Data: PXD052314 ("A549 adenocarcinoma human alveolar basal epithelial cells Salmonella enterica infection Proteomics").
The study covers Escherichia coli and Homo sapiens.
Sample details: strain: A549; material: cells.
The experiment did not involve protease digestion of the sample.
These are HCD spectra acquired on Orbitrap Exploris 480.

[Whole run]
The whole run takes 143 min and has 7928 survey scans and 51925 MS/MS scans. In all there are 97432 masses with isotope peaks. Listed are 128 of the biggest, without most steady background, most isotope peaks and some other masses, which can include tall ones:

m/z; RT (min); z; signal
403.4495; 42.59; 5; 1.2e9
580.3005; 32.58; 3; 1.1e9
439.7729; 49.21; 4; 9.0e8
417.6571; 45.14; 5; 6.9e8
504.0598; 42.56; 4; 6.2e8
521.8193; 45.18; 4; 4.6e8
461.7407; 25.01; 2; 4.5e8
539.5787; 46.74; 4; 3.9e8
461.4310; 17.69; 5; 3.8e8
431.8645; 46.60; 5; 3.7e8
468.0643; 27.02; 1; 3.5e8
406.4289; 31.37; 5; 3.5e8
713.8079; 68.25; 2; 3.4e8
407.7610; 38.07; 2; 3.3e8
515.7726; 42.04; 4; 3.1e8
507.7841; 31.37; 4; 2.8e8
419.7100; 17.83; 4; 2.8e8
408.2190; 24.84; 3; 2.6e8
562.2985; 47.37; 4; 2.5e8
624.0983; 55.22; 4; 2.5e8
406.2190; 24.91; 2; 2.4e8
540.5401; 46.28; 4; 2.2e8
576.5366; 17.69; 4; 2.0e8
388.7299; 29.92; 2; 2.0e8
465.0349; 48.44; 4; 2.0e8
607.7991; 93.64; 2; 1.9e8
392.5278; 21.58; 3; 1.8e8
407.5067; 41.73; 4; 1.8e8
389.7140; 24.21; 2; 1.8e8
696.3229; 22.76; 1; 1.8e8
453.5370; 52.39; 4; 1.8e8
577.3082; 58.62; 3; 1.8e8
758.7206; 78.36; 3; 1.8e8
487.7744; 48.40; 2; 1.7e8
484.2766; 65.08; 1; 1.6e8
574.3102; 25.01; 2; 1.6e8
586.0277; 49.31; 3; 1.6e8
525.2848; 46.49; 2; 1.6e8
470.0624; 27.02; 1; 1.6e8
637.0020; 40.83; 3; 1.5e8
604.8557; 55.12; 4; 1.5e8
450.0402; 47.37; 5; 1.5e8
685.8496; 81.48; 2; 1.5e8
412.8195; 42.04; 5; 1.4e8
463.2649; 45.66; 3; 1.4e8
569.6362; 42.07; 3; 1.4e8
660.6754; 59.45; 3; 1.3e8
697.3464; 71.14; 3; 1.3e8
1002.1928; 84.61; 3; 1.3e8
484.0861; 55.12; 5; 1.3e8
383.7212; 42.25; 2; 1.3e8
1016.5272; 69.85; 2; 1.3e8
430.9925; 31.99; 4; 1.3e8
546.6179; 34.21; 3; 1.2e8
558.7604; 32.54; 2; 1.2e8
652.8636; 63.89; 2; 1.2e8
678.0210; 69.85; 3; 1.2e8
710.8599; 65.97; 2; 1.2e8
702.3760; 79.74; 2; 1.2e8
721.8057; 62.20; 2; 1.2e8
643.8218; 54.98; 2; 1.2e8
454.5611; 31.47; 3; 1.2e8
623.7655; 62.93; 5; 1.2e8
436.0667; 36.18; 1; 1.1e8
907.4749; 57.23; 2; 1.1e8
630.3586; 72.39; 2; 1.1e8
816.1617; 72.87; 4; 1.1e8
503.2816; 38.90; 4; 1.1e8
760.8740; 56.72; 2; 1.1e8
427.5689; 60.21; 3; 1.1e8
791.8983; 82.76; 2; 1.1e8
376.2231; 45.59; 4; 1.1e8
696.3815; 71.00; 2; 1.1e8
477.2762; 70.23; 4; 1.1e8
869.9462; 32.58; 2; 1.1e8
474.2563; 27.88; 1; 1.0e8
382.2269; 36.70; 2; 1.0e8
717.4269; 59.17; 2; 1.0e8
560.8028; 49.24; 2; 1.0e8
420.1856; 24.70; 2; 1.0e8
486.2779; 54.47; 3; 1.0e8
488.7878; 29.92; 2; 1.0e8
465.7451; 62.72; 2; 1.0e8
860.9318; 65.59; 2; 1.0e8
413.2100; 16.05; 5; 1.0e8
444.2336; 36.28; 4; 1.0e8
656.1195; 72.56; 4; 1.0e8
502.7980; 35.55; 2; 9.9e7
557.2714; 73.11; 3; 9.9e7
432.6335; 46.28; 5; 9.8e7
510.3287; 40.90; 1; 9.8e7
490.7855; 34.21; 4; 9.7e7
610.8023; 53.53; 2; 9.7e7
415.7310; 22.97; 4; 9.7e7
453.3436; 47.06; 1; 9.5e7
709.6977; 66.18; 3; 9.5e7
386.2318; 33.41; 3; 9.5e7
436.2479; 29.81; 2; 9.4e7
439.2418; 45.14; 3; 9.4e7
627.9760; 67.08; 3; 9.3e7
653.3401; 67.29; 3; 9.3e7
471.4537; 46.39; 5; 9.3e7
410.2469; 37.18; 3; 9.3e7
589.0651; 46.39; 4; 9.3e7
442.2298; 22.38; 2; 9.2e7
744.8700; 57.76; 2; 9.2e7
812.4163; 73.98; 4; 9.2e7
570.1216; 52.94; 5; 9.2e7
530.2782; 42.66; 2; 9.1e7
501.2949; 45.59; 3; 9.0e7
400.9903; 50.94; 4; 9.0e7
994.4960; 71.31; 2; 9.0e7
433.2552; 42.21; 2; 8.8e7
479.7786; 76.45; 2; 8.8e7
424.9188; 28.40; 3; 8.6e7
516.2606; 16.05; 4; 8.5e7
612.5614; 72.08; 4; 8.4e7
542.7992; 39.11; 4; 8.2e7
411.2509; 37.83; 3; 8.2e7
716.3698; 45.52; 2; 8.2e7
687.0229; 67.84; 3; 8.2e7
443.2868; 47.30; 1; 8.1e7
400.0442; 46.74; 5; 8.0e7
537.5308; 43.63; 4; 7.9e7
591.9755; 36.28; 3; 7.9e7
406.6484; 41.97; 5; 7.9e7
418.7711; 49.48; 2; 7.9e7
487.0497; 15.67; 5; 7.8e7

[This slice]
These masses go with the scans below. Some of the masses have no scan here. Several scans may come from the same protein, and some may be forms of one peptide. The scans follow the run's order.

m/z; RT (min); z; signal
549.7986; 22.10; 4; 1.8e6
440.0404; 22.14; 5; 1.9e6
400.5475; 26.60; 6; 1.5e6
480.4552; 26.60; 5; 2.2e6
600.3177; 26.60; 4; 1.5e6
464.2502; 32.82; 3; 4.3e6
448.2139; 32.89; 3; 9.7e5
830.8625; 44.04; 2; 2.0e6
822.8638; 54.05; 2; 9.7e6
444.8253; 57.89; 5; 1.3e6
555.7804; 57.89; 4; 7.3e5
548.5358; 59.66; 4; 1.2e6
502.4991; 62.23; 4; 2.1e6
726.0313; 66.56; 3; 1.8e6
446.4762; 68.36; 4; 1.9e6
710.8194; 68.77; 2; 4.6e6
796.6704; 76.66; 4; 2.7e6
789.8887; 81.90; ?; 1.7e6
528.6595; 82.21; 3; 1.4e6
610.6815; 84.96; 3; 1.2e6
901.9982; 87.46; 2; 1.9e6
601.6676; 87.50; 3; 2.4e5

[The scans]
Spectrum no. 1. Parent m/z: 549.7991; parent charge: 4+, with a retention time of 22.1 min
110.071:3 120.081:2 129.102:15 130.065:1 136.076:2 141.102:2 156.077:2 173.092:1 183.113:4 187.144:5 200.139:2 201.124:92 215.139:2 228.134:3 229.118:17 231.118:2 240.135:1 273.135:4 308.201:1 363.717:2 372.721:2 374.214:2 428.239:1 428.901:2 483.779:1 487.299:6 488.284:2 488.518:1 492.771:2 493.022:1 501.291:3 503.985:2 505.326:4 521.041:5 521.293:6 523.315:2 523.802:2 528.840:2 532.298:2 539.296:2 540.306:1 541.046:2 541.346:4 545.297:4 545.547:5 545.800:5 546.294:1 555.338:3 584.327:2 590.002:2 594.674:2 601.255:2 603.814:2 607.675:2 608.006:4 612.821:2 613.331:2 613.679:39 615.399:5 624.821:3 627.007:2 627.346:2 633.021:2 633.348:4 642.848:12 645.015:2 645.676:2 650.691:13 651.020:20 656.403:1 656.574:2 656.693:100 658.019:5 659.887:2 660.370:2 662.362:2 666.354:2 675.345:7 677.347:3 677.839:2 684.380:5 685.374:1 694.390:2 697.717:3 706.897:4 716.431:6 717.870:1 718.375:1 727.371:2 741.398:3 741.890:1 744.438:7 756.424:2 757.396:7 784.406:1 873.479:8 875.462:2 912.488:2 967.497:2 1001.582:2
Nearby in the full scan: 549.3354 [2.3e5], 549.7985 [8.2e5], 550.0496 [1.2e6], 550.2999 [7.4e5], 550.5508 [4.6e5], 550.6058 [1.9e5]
Interpretation: DLEGNRVKGPEKEEKLRQA (confidence 99%)
Explained peaks: 656.693 (y17+++); 201.124 (a2); 613.679 (y16+++); 229.118 (b2); 642.848 (y11++); 873.479 (y7); 744.438 (y6); 521.293 (y18++++ iso1); 487.299 (y4); 545.547 (precursor-NH3++++); 545.800 (precursor-NH3++++ iso1); 615.399 (y5); 521.041 (y18++++); 545.297 (precursor-H2O++++); 706.897 (y12++); 501.291 (y8++); 694.390 (y18+++); 374.214 (y3); 492.771 (y8-NH3++); 660.370 (b17+++); 363.717 (y6-H2O++); 372.721 (y6++); 1001.582 (y8); 912.488 (b8); 594.674 (y15+++); 756.424 (y13++); 662.362 (b12++); 428.901 (y11+++); 784.406 (b7); 308.201 (y5++); 428.239 (y7-H2O++); 718.375 (b13-NH3++); 717.870 (b13-H2O++)

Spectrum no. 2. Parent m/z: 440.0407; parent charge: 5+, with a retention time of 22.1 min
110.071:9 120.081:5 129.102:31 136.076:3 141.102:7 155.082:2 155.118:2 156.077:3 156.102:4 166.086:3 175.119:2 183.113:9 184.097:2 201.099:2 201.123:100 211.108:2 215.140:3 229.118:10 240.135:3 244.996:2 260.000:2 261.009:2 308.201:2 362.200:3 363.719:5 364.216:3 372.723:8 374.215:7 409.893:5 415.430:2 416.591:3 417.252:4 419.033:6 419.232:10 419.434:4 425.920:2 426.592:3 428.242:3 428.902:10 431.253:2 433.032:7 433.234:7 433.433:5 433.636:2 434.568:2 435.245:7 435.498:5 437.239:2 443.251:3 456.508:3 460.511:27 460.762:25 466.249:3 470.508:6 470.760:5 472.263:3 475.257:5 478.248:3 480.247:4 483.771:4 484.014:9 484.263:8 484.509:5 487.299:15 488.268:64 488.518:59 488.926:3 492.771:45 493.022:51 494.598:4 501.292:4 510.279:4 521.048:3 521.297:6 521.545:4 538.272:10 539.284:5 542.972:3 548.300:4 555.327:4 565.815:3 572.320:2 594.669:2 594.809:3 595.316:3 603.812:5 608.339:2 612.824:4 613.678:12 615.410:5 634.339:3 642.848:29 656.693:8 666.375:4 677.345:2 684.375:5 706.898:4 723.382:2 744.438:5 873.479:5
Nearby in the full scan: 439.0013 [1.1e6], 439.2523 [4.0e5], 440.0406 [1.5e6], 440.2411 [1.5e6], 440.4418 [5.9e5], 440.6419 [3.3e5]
Same neutral mass as scan 1, at another charge and at about the same time. Recurring here: that scan's y7, y8++, y11++, y11+++, y12++, y15+++, y16+++ and y17+++.
Interpretation: DLEGNRVKGPEKEEKLRQA (confidence 99%)
Explained peaks: 201.123 (a2); 642.848 (y11++); 487.299 (y4); 613.678 (y16+++); 229.118 (b2); 428.902 (y11+++); 656.693 (y17+++); 372.723 (y6++); 374.215 (y3); 744.438 (y6); 873.479 (y7); 409.893 (y10+++); 363.719 (y6-H2O++); 501.292 (y8++); 706.898 (y12++); 565.815 (y9++); 428.242 (y7-H2O++); 634.339 (y11-NH3++); 594.669 (y15+++); 437.239 (y7++); 211.108 (b2-H2O); 308.201 (y5++)

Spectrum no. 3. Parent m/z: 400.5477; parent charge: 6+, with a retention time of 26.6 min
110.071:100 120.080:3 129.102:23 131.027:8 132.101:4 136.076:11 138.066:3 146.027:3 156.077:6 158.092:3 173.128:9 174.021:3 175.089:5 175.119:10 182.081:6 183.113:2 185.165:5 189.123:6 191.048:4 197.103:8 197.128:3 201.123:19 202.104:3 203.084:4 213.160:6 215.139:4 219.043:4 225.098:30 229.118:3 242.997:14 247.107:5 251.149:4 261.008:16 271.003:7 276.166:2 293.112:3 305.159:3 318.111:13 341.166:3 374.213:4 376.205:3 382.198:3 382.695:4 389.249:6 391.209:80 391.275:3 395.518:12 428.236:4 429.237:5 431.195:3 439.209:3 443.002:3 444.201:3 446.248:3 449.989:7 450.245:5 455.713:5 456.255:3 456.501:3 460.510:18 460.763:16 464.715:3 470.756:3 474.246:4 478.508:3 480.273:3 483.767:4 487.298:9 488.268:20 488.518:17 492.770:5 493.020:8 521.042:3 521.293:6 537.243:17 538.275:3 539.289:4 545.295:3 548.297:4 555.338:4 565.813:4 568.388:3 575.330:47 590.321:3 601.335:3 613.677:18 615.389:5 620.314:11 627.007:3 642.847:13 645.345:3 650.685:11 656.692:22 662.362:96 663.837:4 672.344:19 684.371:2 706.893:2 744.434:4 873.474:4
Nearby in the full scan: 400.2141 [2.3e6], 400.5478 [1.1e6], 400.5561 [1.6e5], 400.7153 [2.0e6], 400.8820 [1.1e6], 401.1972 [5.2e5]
Compared with scan 1, the neutral mass is about 202.08 Da heavier. Recurring here: that scan's y4, y5, y6, y7, y11++, y12++, y16+++ and y17+++. Moved by the same mass: that scan's b2 to 431.195 (b4 here).
Interpretation: VCDLEGNRVKGPEKEEKLRQA (confidence 99%)
Explained peaks: 656.692 (y17+++); 613.677 (y16+++); 318.111 (b3); 642.847 (y11++); 487.298 (y4); 492.770 (y8-NH3++); 175.089 (a2); 615.389 (y5); 873.474 (y7); 428.236 (y7-H2O++); 744.434 (y6); 203.084 (b2); 565.813 (y9++); 374.213 (y3); 444.201 (b8++); 431.195 (b4); 706.893 (y12++)

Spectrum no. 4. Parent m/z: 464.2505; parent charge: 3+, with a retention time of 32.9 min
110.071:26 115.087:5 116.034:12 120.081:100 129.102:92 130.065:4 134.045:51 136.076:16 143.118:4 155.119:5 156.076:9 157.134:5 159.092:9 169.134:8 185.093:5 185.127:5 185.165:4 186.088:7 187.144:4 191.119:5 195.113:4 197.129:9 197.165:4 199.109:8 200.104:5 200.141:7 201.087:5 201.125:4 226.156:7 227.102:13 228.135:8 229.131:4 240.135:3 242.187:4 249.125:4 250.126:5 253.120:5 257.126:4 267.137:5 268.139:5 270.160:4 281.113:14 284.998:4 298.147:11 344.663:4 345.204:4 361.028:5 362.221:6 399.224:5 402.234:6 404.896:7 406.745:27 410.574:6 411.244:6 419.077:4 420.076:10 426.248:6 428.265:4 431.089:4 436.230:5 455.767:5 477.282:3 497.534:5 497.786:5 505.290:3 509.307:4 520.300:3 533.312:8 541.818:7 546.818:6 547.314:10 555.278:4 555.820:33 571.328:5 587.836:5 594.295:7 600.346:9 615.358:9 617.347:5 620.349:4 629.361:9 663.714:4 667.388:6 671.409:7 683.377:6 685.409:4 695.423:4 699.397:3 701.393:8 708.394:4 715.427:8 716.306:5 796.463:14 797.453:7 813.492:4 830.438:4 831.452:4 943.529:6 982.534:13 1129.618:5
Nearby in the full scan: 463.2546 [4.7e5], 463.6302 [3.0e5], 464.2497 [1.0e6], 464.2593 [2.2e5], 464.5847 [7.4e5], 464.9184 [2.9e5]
Interpretation: KWLKKEPEAFD (confidence 90%)
Explained peaks: 120.081 (immonium F); 134.045 (y1); 555.820 (b9++); 281.113 (y2); 116.034 (y1-H2O); 159.092 (immonium W); 546.818 (b9-H2O++); 813.492 (b6); 428.265 (b3); 620.349 (b10-H2O++); 520.300 (b8++)

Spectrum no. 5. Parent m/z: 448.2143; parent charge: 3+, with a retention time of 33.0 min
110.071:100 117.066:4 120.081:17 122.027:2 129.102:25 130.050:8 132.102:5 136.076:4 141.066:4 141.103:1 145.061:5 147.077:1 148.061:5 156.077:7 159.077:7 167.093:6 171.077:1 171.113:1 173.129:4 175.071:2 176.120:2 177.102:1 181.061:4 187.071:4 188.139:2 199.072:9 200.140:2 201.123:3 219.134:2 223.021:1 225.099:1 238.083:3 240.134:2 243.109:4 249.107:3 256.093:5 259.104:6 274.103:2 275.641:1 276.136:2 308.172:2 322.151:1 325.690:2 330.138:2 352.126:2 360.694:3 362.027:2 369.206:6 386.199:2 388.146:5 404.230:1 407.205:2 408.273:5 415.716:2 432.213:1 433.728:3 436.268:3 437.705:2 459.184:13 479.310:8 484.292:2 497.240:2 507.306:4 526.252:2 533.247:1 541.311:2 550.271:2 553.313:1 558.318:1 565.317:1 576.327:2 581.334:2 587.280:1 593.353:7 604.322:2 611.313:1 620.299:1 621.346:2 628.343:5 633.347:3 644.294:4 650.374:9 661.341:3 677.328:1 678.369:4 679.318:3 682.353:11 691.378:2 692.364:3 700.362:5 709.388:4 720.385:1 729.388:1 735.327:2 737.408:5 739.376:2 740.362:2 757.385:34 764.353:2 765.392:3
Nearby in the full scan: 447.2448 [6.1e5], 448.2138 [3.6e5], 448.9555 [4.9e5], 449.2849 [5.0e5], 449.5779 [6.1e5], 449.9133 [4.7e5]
Interpretation: SGFTSKDTYLSH (confidence 99%)
Explained peaks: 110.071 (immonium H); 120.081 (immonium F); 156.077 (y1); 145.061 (b2); 136.076 (immonium Y); 243.109 (y2); 117.066 (a2); 735.327 (y6); 526.252 (y9++); 432.213 (y7++); 620.299 (y5); 225.099 (y2-H2O)

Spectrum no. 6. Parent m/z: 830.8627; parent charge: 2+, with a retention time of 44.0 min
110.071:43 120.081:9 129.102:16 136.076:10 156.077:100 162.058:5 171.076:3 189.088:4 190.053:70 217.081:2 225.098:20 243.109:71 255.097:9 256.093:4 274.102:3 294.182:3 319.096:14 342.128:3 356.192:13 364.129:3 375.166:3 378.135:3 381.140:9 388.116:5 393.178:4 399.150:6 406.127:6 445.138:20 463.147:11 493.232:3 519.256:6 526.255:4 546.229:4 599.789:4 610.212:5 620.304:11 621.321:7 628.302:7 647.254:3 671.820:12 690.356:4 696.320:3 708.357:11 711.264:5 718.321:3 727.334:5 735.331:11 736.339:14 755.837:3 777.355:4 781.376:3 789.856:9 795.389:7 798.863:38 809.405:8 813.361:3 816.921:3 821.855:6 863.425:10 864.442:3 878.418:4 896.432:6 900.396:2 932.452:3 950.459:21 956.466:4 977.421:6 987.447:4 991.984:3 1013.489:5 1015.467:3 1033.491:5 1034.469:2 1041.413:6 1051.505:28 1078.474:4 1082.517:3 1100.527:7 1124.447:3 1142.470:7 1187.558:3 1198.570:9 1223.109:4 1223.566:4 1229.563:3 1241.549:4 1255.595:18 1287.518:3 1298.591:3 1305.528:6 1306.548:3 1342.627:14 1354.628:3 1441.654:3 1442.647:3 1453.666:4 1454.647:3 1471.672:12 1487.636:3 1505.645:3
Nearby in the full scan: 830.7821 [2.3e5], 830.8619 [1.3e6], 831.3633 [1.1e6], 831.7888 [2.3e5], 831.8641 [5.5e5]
Compared with scan 5, the neutral mass is about 318.09 Da heavier. The peaks in common include that scan's y1, y2, y5, y6 and y9++. Moved by the same mass: that scan's b2 to 463.147 (b4 here).
Interpretation: [Acetyl]-M[Oxidation]ESGFTSKDTYLSH (confidence 99%)
Explained peaks: 156.077 (y1); 243.109 (y2); 190.053 (b1); 110.071 (immonium H); 798.863 (precursor-CH4SO++); 1051.505 (y9); 950.459 (y8); 445.138 (b4-H2O); 225.098 (y2-H2O); 1255.595 (y11); 319.096 (b2); 1342.627 (y12); 736.339 (y13++); 356.192 (y3); 671.820 (y12++); 1471.672 (y13); 463.147 (b4); 735.331 (y6); 620.304 (y5); 136.076 (immonium Y); 863.425 (y7); 120.081 (immonium F); 255.097 (b2-CH4SO); 1198.570 (y10); 1142.470 (b10); 628.302 (y11++); 406.127 (b3); 1041.413 (b9); 519.256 (y4); 977.421 (b9-CH4SO); 821.855 (precursor-H2O++); 1305.528 (b11); 399.150 (b4-CH4SO); 162.058 (a1); 727.334 (y13-H2O++); 610.212 (b5); 1033.491 (y9-H2O); 711.264 (b6); 388.116 (b3-H2O); 189.088 (internal-TS); 393.178 (internal-SGFT); 256.093 (internal-ESG-H2O); 599.789 (y10++); 1453.666 (y13-H2O); 1078.474 (b10-CH4SO); 526.255 (y9++); 1124.447 (b10-H2O); 932.452 (y8-H2O); 342.128 (b3-CH4SO); 1454.647 (y13-NH3); 171.076 (internal-TS-H2O); 1487.636 (b13-H2O); 1287.518 (b11-H2O); 493.232 (internal-DTYL); 1442.647 (b13-CH4SO iso1); 1441.654 (b13-CH4SO); 378.135 (a3); 1505.645 (b13); 274.102 (internal-ESG); 1034.469 (y9-NH3); 217.081 (internal-ES)

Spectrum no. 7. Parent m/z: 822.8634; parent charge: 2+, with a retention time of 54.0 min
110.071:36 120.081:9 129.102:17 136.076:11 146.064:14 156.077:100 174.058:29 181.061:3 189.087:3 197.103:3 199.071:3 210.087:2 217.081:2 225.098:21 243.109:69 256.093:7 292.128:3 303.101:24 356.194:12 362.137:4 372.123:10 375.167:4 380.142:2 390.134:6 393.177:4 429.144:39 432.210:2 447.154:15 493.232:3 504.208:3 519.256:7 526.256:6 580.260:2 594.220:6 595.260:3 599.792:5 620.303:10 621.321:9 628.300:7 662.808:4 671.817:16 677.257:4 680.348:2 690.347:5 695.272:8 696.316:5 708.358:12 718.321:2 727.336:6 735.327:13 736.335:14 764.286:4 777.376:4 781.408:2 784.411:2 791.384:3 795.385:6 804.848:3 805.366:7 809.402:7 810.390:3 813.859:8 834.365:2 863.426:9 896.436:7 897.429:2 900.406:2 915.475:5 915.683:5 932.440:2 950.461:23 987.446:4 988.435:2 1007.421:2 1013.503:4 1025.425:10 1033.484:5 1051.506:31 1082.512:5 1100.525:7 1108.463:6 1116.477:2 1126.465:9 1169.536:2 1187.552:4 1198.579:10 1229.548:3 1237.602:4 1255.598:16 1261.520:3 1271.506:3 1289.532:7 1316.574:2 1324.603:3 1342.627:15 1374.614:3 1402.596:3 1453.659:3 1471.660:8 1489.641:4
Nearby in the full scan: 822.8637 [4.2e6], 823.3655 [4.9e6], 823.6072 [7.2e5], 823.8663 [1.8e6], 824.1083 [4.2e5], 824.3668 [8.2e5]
Compared with scan 6, the neutral mass is about 16.00 Da lighter. Recurring here: that scan's y10, y10++, y11, y11++, y12, y12++, y13 and y13++. Moved by the same mass: that scan's b1 to 174.058, b2 to 303.101, b3 to 390.134, b4 to 447.154, b5 to 594.220.
Interpretation: [Acetyl]-MESGFTSKDTYLSH (confidence 99%)
Explained peaks: 156.077 (y1); 243.109 (y2); 429.144 (b4-H2O); 110.071 (immonium H); 1051.506 (y9); 174.058 (b1); 303.101 (b2); 950.461 (y8); 225.098 (y2-H2O); 671.817 (y12++); 1255.598 (y11); 1342.627 (y12); 447.154 (b4); 736.335 (y13++); 146.064 (a1); 735.327 (y6); 356.194 (y3); 136.076 (immonium Y); 1025.425 (b9); 1198.579 (y10); 372.123 (b3-H2O); 620.303 (y5); 863.426 (y7); 120.081 (immonium F); 1126.465 (b10); 1471.660 (y13); 813.859 (precursor-H2O++); 695.272 (b6); 628.300 (y11++); 1289.532 (b11); 519.256 (y4); 727.336 (y13-H2O++); 594.220 (b5); 390.134 (b3); 1108.463 (b10-H2O); 526.256 (y9++); 599.792 (y10++); 1033.484 (y9-H2O); 362.137 (a3); 393.177 (internal-SGFT); 1489.641 (b13); 764.286 (b7-H2O); 662.808 (y12-H2O++); 677.257 (b6-H2O); 1237.602 (y11-H2O); 493.232 (internal-DTYL); 1453.659 (y13-H2O); 1271.506 (b11-H2O); 504.208 (b9-H2O++); 199.071 (internal-ES-H2O); 1324.603 (y12-H2O); 292.128 (internal-SGF); 189.087 (internal-TS); 1007.421 (b9-H2O); 932.440 (y8-H2O); 380.142 (internal-DTY); 217.081 (internal-ES); 432.210 (y7++)

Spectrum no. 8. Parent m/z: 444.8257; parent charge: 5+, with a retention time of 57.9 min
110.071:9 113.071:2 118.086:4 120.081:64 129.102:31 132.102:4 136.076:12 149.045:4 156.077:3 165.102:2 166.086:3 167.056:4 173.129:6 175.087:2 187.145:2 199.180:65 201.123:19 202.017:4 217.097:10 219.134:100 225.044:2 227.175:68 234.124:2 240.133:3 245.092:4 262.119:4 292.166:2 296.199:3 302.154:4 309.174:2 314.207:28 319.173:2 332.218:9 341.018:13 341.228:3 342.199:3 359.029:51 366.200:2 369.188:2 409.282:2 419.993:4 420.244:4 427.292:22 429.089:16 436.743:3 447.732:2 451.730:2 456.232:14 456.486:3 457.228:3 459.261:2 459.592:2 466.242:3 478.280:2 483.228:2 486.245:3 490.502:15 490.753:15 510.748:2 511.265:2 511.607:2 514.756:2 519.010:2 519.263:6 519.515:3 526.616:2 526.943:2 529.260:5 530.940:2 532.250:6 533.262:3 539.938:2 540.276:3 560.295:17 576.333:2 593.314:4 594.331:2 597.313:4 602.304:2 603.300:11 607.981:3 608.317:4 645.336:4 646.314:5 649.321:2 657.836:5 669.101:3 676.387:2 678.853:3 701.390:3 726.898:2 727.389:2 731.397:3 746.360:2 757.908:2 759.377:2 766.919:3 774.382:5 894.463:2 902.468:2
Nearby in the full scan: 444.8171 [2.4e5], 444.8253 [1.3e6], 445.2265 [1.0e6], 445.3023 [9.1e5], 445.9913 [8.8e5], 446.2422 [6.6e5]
Interpretation: FNPRDYLEKYYKFGSRH (confidence 99%)
Explained peaks: 120.081 (immonium F); 456.232 (y4); 136.076 (immonium Y); 603.300 (y5); 110.071 (immonium H); 529.260 (y8++); 657.836 (y10++); 608.317 (b14+++ iso1); 593.314 (y9++); 302.154 (y5++); 262.119 (b2); 245.092 (b2-NH3); 156.077 (y1); 731.397 (y6); 607.981 (b14+++); 540.276 (b12+++ iso1); 447.732 (y7++); 649.321 (y10-NH3++); 234.124 (a2); 894.463 (y7); 366.200 (y6++); 530.940 (y12+++); 539.938 (b12+++)

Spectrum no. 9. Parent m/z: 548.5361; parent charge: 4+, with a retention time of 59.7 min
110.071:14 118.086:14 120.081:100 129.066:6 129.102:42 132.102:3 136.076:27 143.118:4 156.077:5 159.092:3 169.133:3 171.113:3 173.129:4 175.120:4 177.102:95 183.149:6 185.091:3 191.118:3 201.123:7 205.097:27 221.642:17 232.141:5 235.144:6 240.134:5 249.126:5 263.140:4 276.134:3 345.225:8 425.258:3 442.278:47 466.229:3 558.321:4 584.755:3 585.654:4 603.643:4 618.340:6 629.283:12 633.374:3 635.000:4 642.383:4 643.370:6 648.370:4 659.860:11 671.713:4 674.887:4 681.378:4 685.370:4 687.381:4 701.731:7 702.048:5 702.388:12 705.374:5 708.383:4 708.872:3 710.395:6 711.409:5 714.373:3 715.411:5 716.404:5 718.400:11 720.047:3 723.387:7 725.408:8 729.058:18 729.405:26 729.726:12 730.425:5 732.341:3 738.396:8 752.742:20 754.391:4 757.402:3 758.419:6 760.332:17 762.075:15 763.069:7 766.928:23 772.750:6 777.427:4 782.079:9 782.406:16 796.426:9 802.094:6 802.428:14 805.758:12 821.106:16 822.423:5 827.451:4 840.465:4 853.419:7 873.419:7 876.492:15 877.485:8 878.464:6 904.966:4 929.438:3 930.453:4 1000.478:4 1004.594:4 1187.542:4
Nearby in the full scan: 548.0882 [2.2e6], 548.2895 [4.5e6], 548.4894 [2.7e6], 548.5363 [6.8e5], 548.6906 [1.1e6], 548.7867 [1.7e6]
Interpretation: KSSYYMIGEQKFSSLPLGR (confidence 99%)
Explained peaks: 120.081 (immonium F); 442.278 (y4); 136.076 (immonium Y); 221.642 (y4++); 760.332 (b6); 876.492 (y8); 629.283 (b5); 659.860 (y12++); 345.225 (y3); 873.419 (b7); 716.404 (y13++); 232.141 (y2); 711.409 (y7-H2O); 175.120 (y1); 930.453 (b8); 558.321 (y10-NH3++); 1187.542 (b10); 1004.594 (y9); 466.229 (b4); 732.341 (a6); 425.258 (y4-NH3)

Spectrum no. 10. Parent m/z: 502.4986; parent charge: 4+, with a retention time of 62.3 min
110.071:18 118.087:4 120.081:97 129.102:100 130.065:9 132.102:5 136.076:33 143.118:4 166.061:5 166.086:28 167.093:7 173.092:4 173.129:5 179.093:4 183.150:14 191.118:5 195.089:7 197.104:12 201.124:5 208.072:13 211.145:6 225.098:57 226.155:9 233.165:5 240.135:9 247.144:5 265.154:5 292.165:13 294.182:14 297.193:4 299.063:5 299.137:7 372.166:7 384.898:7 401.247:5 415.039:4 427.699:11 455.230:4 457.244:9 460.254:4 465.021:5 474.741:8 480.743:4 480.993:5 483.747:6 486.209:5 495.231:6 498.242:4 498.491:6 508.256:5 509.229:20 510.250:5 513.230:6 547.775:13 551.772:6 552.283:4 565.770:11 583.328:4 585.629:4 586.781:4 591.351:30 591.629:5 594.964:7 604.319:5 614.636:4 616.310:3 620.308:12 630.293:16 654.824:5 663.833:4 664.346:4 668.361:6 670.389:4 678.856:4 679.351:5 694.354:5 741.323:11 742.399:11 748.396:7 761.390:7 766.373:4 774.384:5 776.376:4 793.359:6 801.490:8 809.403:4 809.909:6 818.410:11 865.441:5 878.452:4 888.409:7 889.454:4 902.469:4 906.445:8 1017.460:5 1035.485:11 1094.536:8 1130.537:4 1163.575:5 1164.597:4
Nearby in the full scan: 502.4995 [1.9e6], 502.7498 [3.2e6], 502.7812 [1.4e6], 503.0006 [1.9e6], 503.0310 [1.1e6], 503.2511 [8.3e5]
Interpretation: SHFNPRDYLEKYYKF (confidence 99%)
Explained peaks: 120.081 (immonium F); 225.098 (b2); 136.076 (immonium Y); 166.086 (y1); 509.229 (b8++); 110.071 (immonium H); 630.293 (b10++); 294.182 (y2); 292.165 (internal-KY); 197.104 (a2); 620.308 (y4); 565.770 (b9++); 818.410 (y12++); 427.699 (b7++); 457.244 (y3); 372.166 (b3); 748.396 (y5); 594.964 (y13+++); 761.390 (y11++); 498.491 (precursor-NH3++++ iso1); 809.909 (y12-H2O++ iso1); 480.993 (y14++++ iso1); 1017.460 (b8); 486.209 (b4); 480.743 (y14++++); 614.636 (b14+++); 498.242 (precursor-NH3++++); 455.230 (internal-KYY); 809.403 (y12-H2O++); 1130.537 (b9)

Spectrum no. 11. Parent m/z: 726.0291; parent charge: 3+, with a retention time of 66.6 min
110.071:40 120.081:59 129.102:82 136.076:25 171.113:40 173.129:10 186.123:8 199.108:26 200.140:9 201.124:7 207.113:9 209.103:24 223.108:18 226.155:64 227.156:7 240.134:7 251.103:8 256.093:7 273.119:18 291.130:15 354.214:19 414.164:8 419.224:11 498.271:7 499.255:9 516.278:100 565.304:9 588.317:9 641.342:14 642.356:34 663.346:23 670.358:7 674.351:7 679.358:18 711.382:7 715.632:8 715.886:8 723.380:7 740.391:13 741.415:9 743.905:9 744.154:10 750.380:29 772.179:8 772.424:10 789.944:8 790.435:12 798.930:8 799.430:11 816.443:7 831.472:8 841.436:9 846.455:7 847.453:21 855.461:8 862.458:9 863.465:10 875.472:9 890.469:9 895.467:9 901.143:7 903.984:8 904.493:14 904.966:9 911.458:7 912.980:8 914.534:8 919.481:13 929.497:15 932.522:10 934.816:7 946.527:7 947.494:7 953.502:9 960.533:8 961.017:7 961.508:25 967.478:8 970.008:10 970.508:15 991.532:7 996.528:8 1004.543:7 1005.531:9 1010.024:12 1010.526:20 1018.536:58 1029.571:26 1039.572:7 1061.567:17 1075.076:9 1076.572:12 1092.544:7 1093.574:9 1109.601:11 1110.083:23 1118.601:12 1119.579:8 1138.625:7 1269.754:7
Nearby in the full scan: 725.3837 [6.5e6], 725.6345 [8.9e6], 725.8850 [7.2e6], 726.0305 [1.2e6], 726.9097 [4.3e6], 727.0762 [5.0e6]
Interpretation: SYYMIGEQKFSSLPLGREA (confidence 80%)
Explained peaks: 120.081 (immonium F); 642.356 (y6); 136.076 (immonium Y); 223.108 (a2); 970.508 (b17-H2O++); 929.497 (y9); 1076.572 (y10); 414.164 (b3); 251.103 (b2); 816.443 (y15++)

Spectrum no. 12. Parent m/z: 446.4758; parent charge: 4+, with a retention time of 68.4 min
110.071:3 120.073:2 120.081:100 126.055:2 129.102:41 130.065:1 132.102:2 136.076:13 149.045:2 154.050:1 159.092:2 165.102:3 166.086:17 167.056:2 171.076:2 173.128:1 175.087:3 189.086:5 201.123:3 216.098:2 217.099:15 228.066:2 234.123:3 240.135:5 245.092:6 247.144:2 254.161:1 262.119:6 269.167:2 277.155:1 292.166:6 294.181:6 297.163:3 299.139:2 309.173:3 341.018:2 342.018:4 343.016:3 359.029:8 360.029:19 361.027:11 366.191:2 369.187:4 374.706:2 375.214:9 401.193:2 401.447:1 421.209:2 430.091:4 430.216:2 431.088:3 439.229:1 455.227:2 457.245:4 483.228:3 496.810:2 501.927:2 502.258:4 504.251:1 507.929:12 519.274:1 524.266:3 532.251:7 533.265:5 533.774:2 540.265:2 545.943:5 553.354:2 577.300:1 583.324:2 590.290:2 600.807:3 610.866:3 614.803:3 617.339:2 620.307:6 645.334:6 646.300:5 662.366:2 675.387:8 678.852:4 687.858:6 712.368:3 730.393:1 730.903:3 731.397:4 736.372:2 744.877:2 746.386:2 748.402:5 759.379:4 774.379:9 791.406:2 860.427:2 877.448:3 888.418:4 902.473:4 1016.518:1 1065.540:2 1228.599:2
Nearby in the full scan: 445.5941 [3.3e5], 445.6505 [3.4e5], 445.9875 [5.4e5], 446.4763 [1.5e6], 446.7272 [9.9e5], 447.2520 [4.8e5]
Compared with scan 10, this peptide measures about 224.09 Da lighter. Shared peaks include that scan's y1, y2, y3, y4 and y5. Moved by the same mass: scan 10's b4 to 262.119 (b2 here).
Interpretation: FNPRDYLEKYYKF (confidence 99%)
Explained peaks: 120.081 (immonium F); 166.086 (y1); 136.076 (immonium Y); 507.929 (y11+++); 774.379 (internal-PRDYLE); 532.251 (internal-PRDY); 645.334 (internal-PRDYL); 294.181 (y2); 245.092 (b2-NH3); 620.307 (y4); 262.119 (b2); 545.943 (y12+++); 748.402 (y5); 457.245 (y3); 369.187 (internal-PRD); 877.448 (y6); 234.123 (a2); 483.228 (internal-NPRD); 374.706 (y5++); 583.324 (internal-KYYK); 455.227 (internal-KYY); 421.209 (internal-EKY); 860.427 (y6-NH3); 366.191 (y5-NH3++); 277.155 (y2-NH3); 439.229 (y6++); 577.300 (y8++)

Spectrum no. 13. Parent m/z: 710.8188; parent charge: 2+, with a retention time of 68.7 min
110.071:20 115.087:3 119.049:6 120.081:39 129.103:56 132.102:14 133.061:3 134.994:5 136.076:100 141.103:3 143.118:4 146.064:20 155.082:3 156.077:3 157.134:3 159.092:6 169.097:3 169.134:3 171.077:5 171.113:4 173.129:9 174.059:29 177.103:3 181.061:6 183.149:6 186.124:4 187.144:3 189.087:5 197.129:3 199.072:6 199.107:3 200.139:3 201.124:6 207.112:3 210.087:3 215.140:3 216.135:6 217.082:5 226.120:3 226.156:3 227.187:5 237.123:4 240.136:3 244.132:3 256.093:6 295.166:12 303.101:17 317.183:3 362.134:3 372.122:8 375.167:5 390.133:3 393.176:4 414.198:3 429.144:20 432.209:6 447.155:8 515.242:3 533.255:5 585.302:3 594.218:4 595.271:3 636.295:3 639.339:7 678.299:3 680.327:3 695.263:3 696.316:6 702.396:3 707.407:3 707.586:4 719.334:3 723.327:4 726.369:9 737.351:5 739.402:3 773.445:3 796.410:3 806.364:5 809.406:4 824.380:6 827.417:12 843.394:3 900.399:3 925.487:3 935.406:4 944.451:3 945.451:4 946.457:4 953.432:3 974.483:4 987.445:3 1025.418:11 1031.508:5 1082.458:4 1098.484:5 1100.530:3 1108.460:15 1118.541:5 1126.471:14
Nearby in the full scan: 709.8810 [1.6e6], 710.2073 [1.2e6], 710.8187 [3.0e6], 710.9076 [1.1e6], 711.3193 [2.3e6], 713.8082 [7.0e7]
Against scan 7, the neutral mass is about 224.09 Da lighter. Shared peaks include scan 7's b1, b2, b3, b4, b5, b6, b9 and b10. Shifted by that mass: scan 7's y3 to 132.102 (y1 here), y4 to 295.166 (y2 here), y7 to 639.339 (y5 here), y8 to 726.369 (y6 here), y9 to 827.417 (y7 here).
Interpretation: [Acetyl]-MESGFTSKDTYL (confidence 99%)
Explained peaks: 136.076 (immonium Y); 120.081 (immonium F); 174.059 (b1); 429.144 (b4-H2O); 146.064 (a1); 303.101 (b2); 1108.460 (b10-H2O); 132.102 (y1); 1126.471 (b10); 827.417 (y7); 295.166 (y2); 1025.418 (b9); 726.369 (y6); 372.122 (b3-H2O); 447.155 (b4); 639.339 (y5); 199.072 (internal-ES-H2O); 432.209 (internal-TSKD); 216.135 (internal-SK); 1098.484 (a10); 1031.508 (y9); 171.077 (internal-TS-H2O); 217.082 (internal-ES); 189.087 (internal-TS); 1118.541 (y10); 974.483 (y8); 594.218 (b5); 393.176 (internal-SGFT); 809.406 (y7-H2O); 390.133 (b3); 317.183 (internal-TSK); 362.134 (a3); 695.263 (b6); 1100.530 (y10-H2O); 244.132 (internal-KD)

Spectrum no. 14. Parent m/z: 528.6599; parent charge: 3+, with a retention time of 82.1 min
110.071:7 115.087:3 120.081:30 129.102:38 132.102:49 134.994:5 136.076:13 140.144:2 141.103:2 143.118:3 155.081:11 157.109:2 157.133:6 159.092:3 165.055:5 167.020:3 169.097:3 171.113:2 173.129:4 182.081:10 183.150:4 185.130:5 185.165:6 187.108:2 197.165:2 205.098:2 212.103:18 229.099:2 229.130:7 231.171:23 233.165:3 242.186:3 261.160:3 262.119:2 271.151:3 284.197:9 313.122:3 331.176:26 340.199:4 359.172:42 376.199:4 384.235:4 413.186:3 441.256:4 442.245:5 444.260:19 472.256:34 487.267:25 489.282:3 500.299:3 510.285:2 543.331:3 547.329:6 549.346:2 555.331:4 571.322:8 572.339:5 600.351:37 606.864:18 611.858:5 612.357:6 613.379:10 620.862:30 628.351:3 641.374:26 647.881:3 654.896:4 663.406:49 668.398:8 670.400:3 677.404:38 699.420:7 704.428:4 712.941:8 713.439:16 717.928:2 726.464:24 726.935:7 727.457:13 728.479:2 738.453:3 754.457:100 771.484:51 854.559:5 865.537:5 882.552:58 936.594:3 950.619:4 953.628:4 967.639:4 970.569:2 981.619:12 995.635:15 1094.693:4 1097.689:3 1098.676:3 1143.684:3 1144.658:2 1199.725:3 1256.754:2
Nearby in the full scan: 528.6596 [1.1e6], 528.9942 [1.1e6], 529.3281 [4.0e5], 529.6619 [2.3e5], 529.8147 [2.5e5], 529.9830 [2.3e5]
Interpretation: RNLGSLLKPGGFLVI (confidence 99%)
Explained peaks: 754.457 (b7); 882.552 (b8); 132.102 (y1); 359.172 (internal-PGGF); 677.404 (b13++); 472.256 (internal-PGGFL); 120.081 (immonium F); 620.862 (b12++); 641.374 (b6); 726.464 (a7); 231.171 (y2); 212.103 (internal-PGG); 613.379 (a6); 668.398 (b13-H2O++); 571.322 (internal-PGGFLV); 726.935 (b14++); 547.329 (b11++); 612.357 (b12-H2O++ iso1); 854.559 (a8); 611.858 (b12-H2O++); 441.256 (b4); 340.199 (internal-KPGG); 384.235 (b3); 271.151 (b2); 717.928 (b14-H2O++); 262.119 (internal-GGF)

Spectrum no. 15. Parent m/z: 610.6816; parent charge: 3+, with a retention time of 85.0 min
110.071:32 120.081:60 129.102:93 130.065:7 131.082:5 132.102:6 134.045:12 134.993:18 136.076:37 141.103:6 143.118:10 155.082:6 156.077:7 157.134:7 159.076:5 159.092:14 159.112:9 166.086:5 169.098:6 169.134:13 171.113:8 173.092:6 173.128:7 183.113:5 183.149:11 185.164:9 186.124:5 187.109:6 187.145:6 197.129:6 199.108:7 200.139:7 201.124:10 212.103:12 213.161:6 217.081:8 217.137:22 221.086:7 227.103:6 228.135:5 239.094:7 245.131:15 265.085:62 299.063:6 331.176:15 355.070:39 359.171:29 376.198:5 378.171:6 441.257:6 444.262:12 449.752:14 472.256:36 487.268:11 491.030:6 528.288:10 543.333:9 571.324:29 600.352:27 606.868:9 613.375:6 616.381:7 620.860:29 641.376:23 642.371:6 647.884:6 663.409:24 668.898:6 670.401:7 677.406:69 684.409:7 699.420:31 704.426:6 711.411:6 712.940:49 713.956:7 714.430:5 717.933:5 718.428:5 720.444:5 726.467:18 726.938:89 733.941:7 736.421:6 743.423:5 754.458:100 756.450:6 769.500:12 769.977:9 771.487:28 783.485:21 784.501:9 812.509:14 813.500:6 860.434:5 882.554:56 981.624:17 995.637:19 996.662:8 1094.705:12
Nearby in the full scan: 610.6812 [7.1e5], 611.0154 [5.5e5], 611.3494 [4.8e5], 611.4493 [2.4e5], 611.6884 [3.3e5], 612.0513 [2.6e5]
Relative to scan 14, the neutral mass is about 246.07 Da heavier. The peaks in common include scan 14's b4, b6, b7, b8, b12++, b13++ and b14++. Moved by the same mass: scan 14's y1 to 378.171 (y3 here).
Interpretation: RNLGSLLKPGGFLVIMD (confidence 99%)
Explained peaks: 754.458 (b7); 726.938 (b14++); 677.406 (b13++); 265.085 (y2); 120.081 (immonium F); 882.554 (b8); 472.256 (internal-PGGFL); 620.860 (b12++); 571.324 (internal-PGGFLV); 359.171 (internal-PGGF); 641.376 (b6); 783.485 (b15++); 726.467 (a7); 134.045 (y1); 212.103 (internal-PGG); 528.288 (b5); 441.257 (b4); 668.898 (b13-NH3++); 613.375 (a6); 378.171 (y3); 718.428 (b14-NH3++); 717.933 (b14-H2O++)

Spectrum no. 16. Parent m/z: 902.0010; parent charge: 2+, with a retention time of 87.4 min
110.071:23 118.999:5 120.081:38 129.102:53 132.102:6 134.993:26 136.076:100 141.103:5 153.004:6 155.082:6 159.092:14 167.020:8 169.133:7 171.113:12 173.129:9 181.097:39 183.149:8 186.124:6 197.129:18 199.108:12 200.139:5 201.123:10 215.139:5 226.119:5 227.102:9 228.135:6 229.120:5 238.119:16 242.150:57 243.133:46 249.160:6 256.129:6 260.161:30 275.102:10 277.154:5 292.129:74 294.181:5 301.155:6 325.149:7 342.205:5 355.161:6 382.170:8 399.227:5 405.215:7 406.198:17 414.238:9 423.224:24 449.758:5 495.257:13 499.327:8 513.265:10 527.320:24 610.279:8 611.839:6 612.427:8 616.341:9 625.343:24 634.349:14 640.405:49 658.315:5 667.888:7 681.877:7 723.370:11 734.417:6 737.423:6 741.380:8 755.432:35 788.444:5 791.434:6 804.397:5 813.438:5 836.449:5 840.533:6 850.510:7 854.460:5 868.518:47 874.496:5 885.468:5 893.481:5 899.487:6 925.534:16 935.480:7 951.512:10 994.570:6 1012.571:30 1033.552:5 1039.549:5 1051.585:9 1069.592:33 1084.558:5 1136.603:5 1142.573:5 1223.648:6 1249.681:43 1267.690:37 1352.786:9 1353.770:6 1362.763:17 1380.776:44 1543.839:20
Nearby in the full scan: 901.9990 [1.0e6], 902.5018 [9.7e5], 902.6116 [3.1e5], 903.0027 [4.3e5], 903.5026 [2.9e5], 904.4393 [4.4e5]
Interpretation: KGDLLIDIGSGPTIYQL (confidence 99%)
Explained peaks: 136.076 (immonium Y); 292.129 (internal-YQ); 242.150 (y2-H2O); 640.405 (b6); 868.518 (b8); 243.133 (y2-NH3); 1380.776 (b14); 1249.681 (b13-H2O); 181.097 (internal-PT-H2O); 1267.690 (b13); 755.432 (b7); 1069.592 (b11); 260.161 (y2); 1012.571 (b10); 423.224 (y3); 527.320 (b5); 625.343 (b13-H2O++); 1543.839 (b15); 197.129 (internal-TI-H2O); 406.198 (y3-NH3); 1362.763 (b14-H2O); 238.119 (internal-GPT-H2O); 925.534 (b9); 634.349 (b13++); 171.113 (internal-IG); 199.108 (internal-PT); 201.123 (internal-DL-CO); 1051.585 (b11-H2O); 414.238 (b4); 1352.786 (a14); 499.327 (a5); 935.480 (y9); 850.510 (b8-H2O); 405.215 (y3-H2O); 249.160 (internal-IY-CO); 186.124 (b2); 734.417 (y6); 791.434 (y7); 737.423 (b7-H2O); 301.155 (b3); 256.129 (internal-GPT); 155.082 (internal-GP); 132.102 (y1); 229.120 (internal-DL); 399.227 (internal-GDLL); 277.154 (internal-IY); 215.139 (internal-TI); 836.449 (b16++); 893.481 (precursor-NH3++); 342.205 (internal-DLL)

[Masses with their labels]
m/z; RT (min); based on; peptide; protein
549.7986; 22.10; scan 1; DLEGNRVKGPEKEEKLRQA; NNMT
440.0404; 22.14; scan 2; DLEGNRVKGPEKEEKLRQA; NNMT
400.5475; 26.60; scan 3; VCDLEGNRVKGPEKEEKLRQA; NNMT
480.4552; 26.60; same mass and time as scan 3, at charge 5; VCDLEGNRVKGPEKEEKLRQA; NNMT
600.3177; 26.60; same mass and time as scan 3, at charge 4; VCDLEGNRVKGPEKEEKLRQA; NNMT
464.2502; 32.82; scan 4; KWLKKEPEAFD; NNMT
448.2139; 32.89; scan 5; SGFTSKDTYLSH; NNMT
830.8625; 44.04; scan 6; [Acetyl]-M[Oxidation]ESGFTSKDTYLSH; NNMT
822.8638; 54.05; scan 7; [Acetyl]-MESGFTSKDTYLSH; NNMT
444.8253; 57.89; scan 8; FNPRDYLEKYYKFGSRH; NNMT
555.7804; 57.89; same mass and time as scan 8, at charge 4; FNPRDYLEKYYKFGSRH; NNMT
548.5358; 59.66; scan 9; KSSYYMIGEQKFSSLPLGR; NNMT
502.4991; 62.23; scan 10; SHFNPRDYLEKYYKF; NNMT
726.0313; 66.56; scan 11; SYYMIGEQKFSSLPLGREA (uncertain); NNMT, if the peptide is right
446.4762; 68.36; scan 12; FNPRDYLEKYYKF; NNMT
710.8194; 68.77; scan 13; [Acetyl]-MESGFTSKDTYL; NNMT
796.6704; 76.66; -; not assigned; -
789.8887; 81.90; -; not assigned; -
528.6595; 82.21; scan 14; RNLGSLLKPGGFLVI; NNMT
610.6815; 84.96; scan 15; RNLGSLLKPGGFLVIMD; NNMT
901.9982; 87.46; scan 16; KGDLLIDIGSGPTIYQL; NNMT
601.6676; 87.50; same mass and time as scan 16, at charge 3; KGDLLIDIGSGPTIYQL; NNMT

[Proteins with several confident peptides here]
- Scans 1, 2, 3, 4, 5, 6, 7, 8, 9, 10, 12, 13, 14, 15 and 16: 13 peptides of Nicotinamide N-methyltransferase (NNMT, P40261). These scans cover residues 1-31, 55-71, 96-106, 114-134, 181-197 and 200-218 of its 264 residues. Scan 11 may belong here too.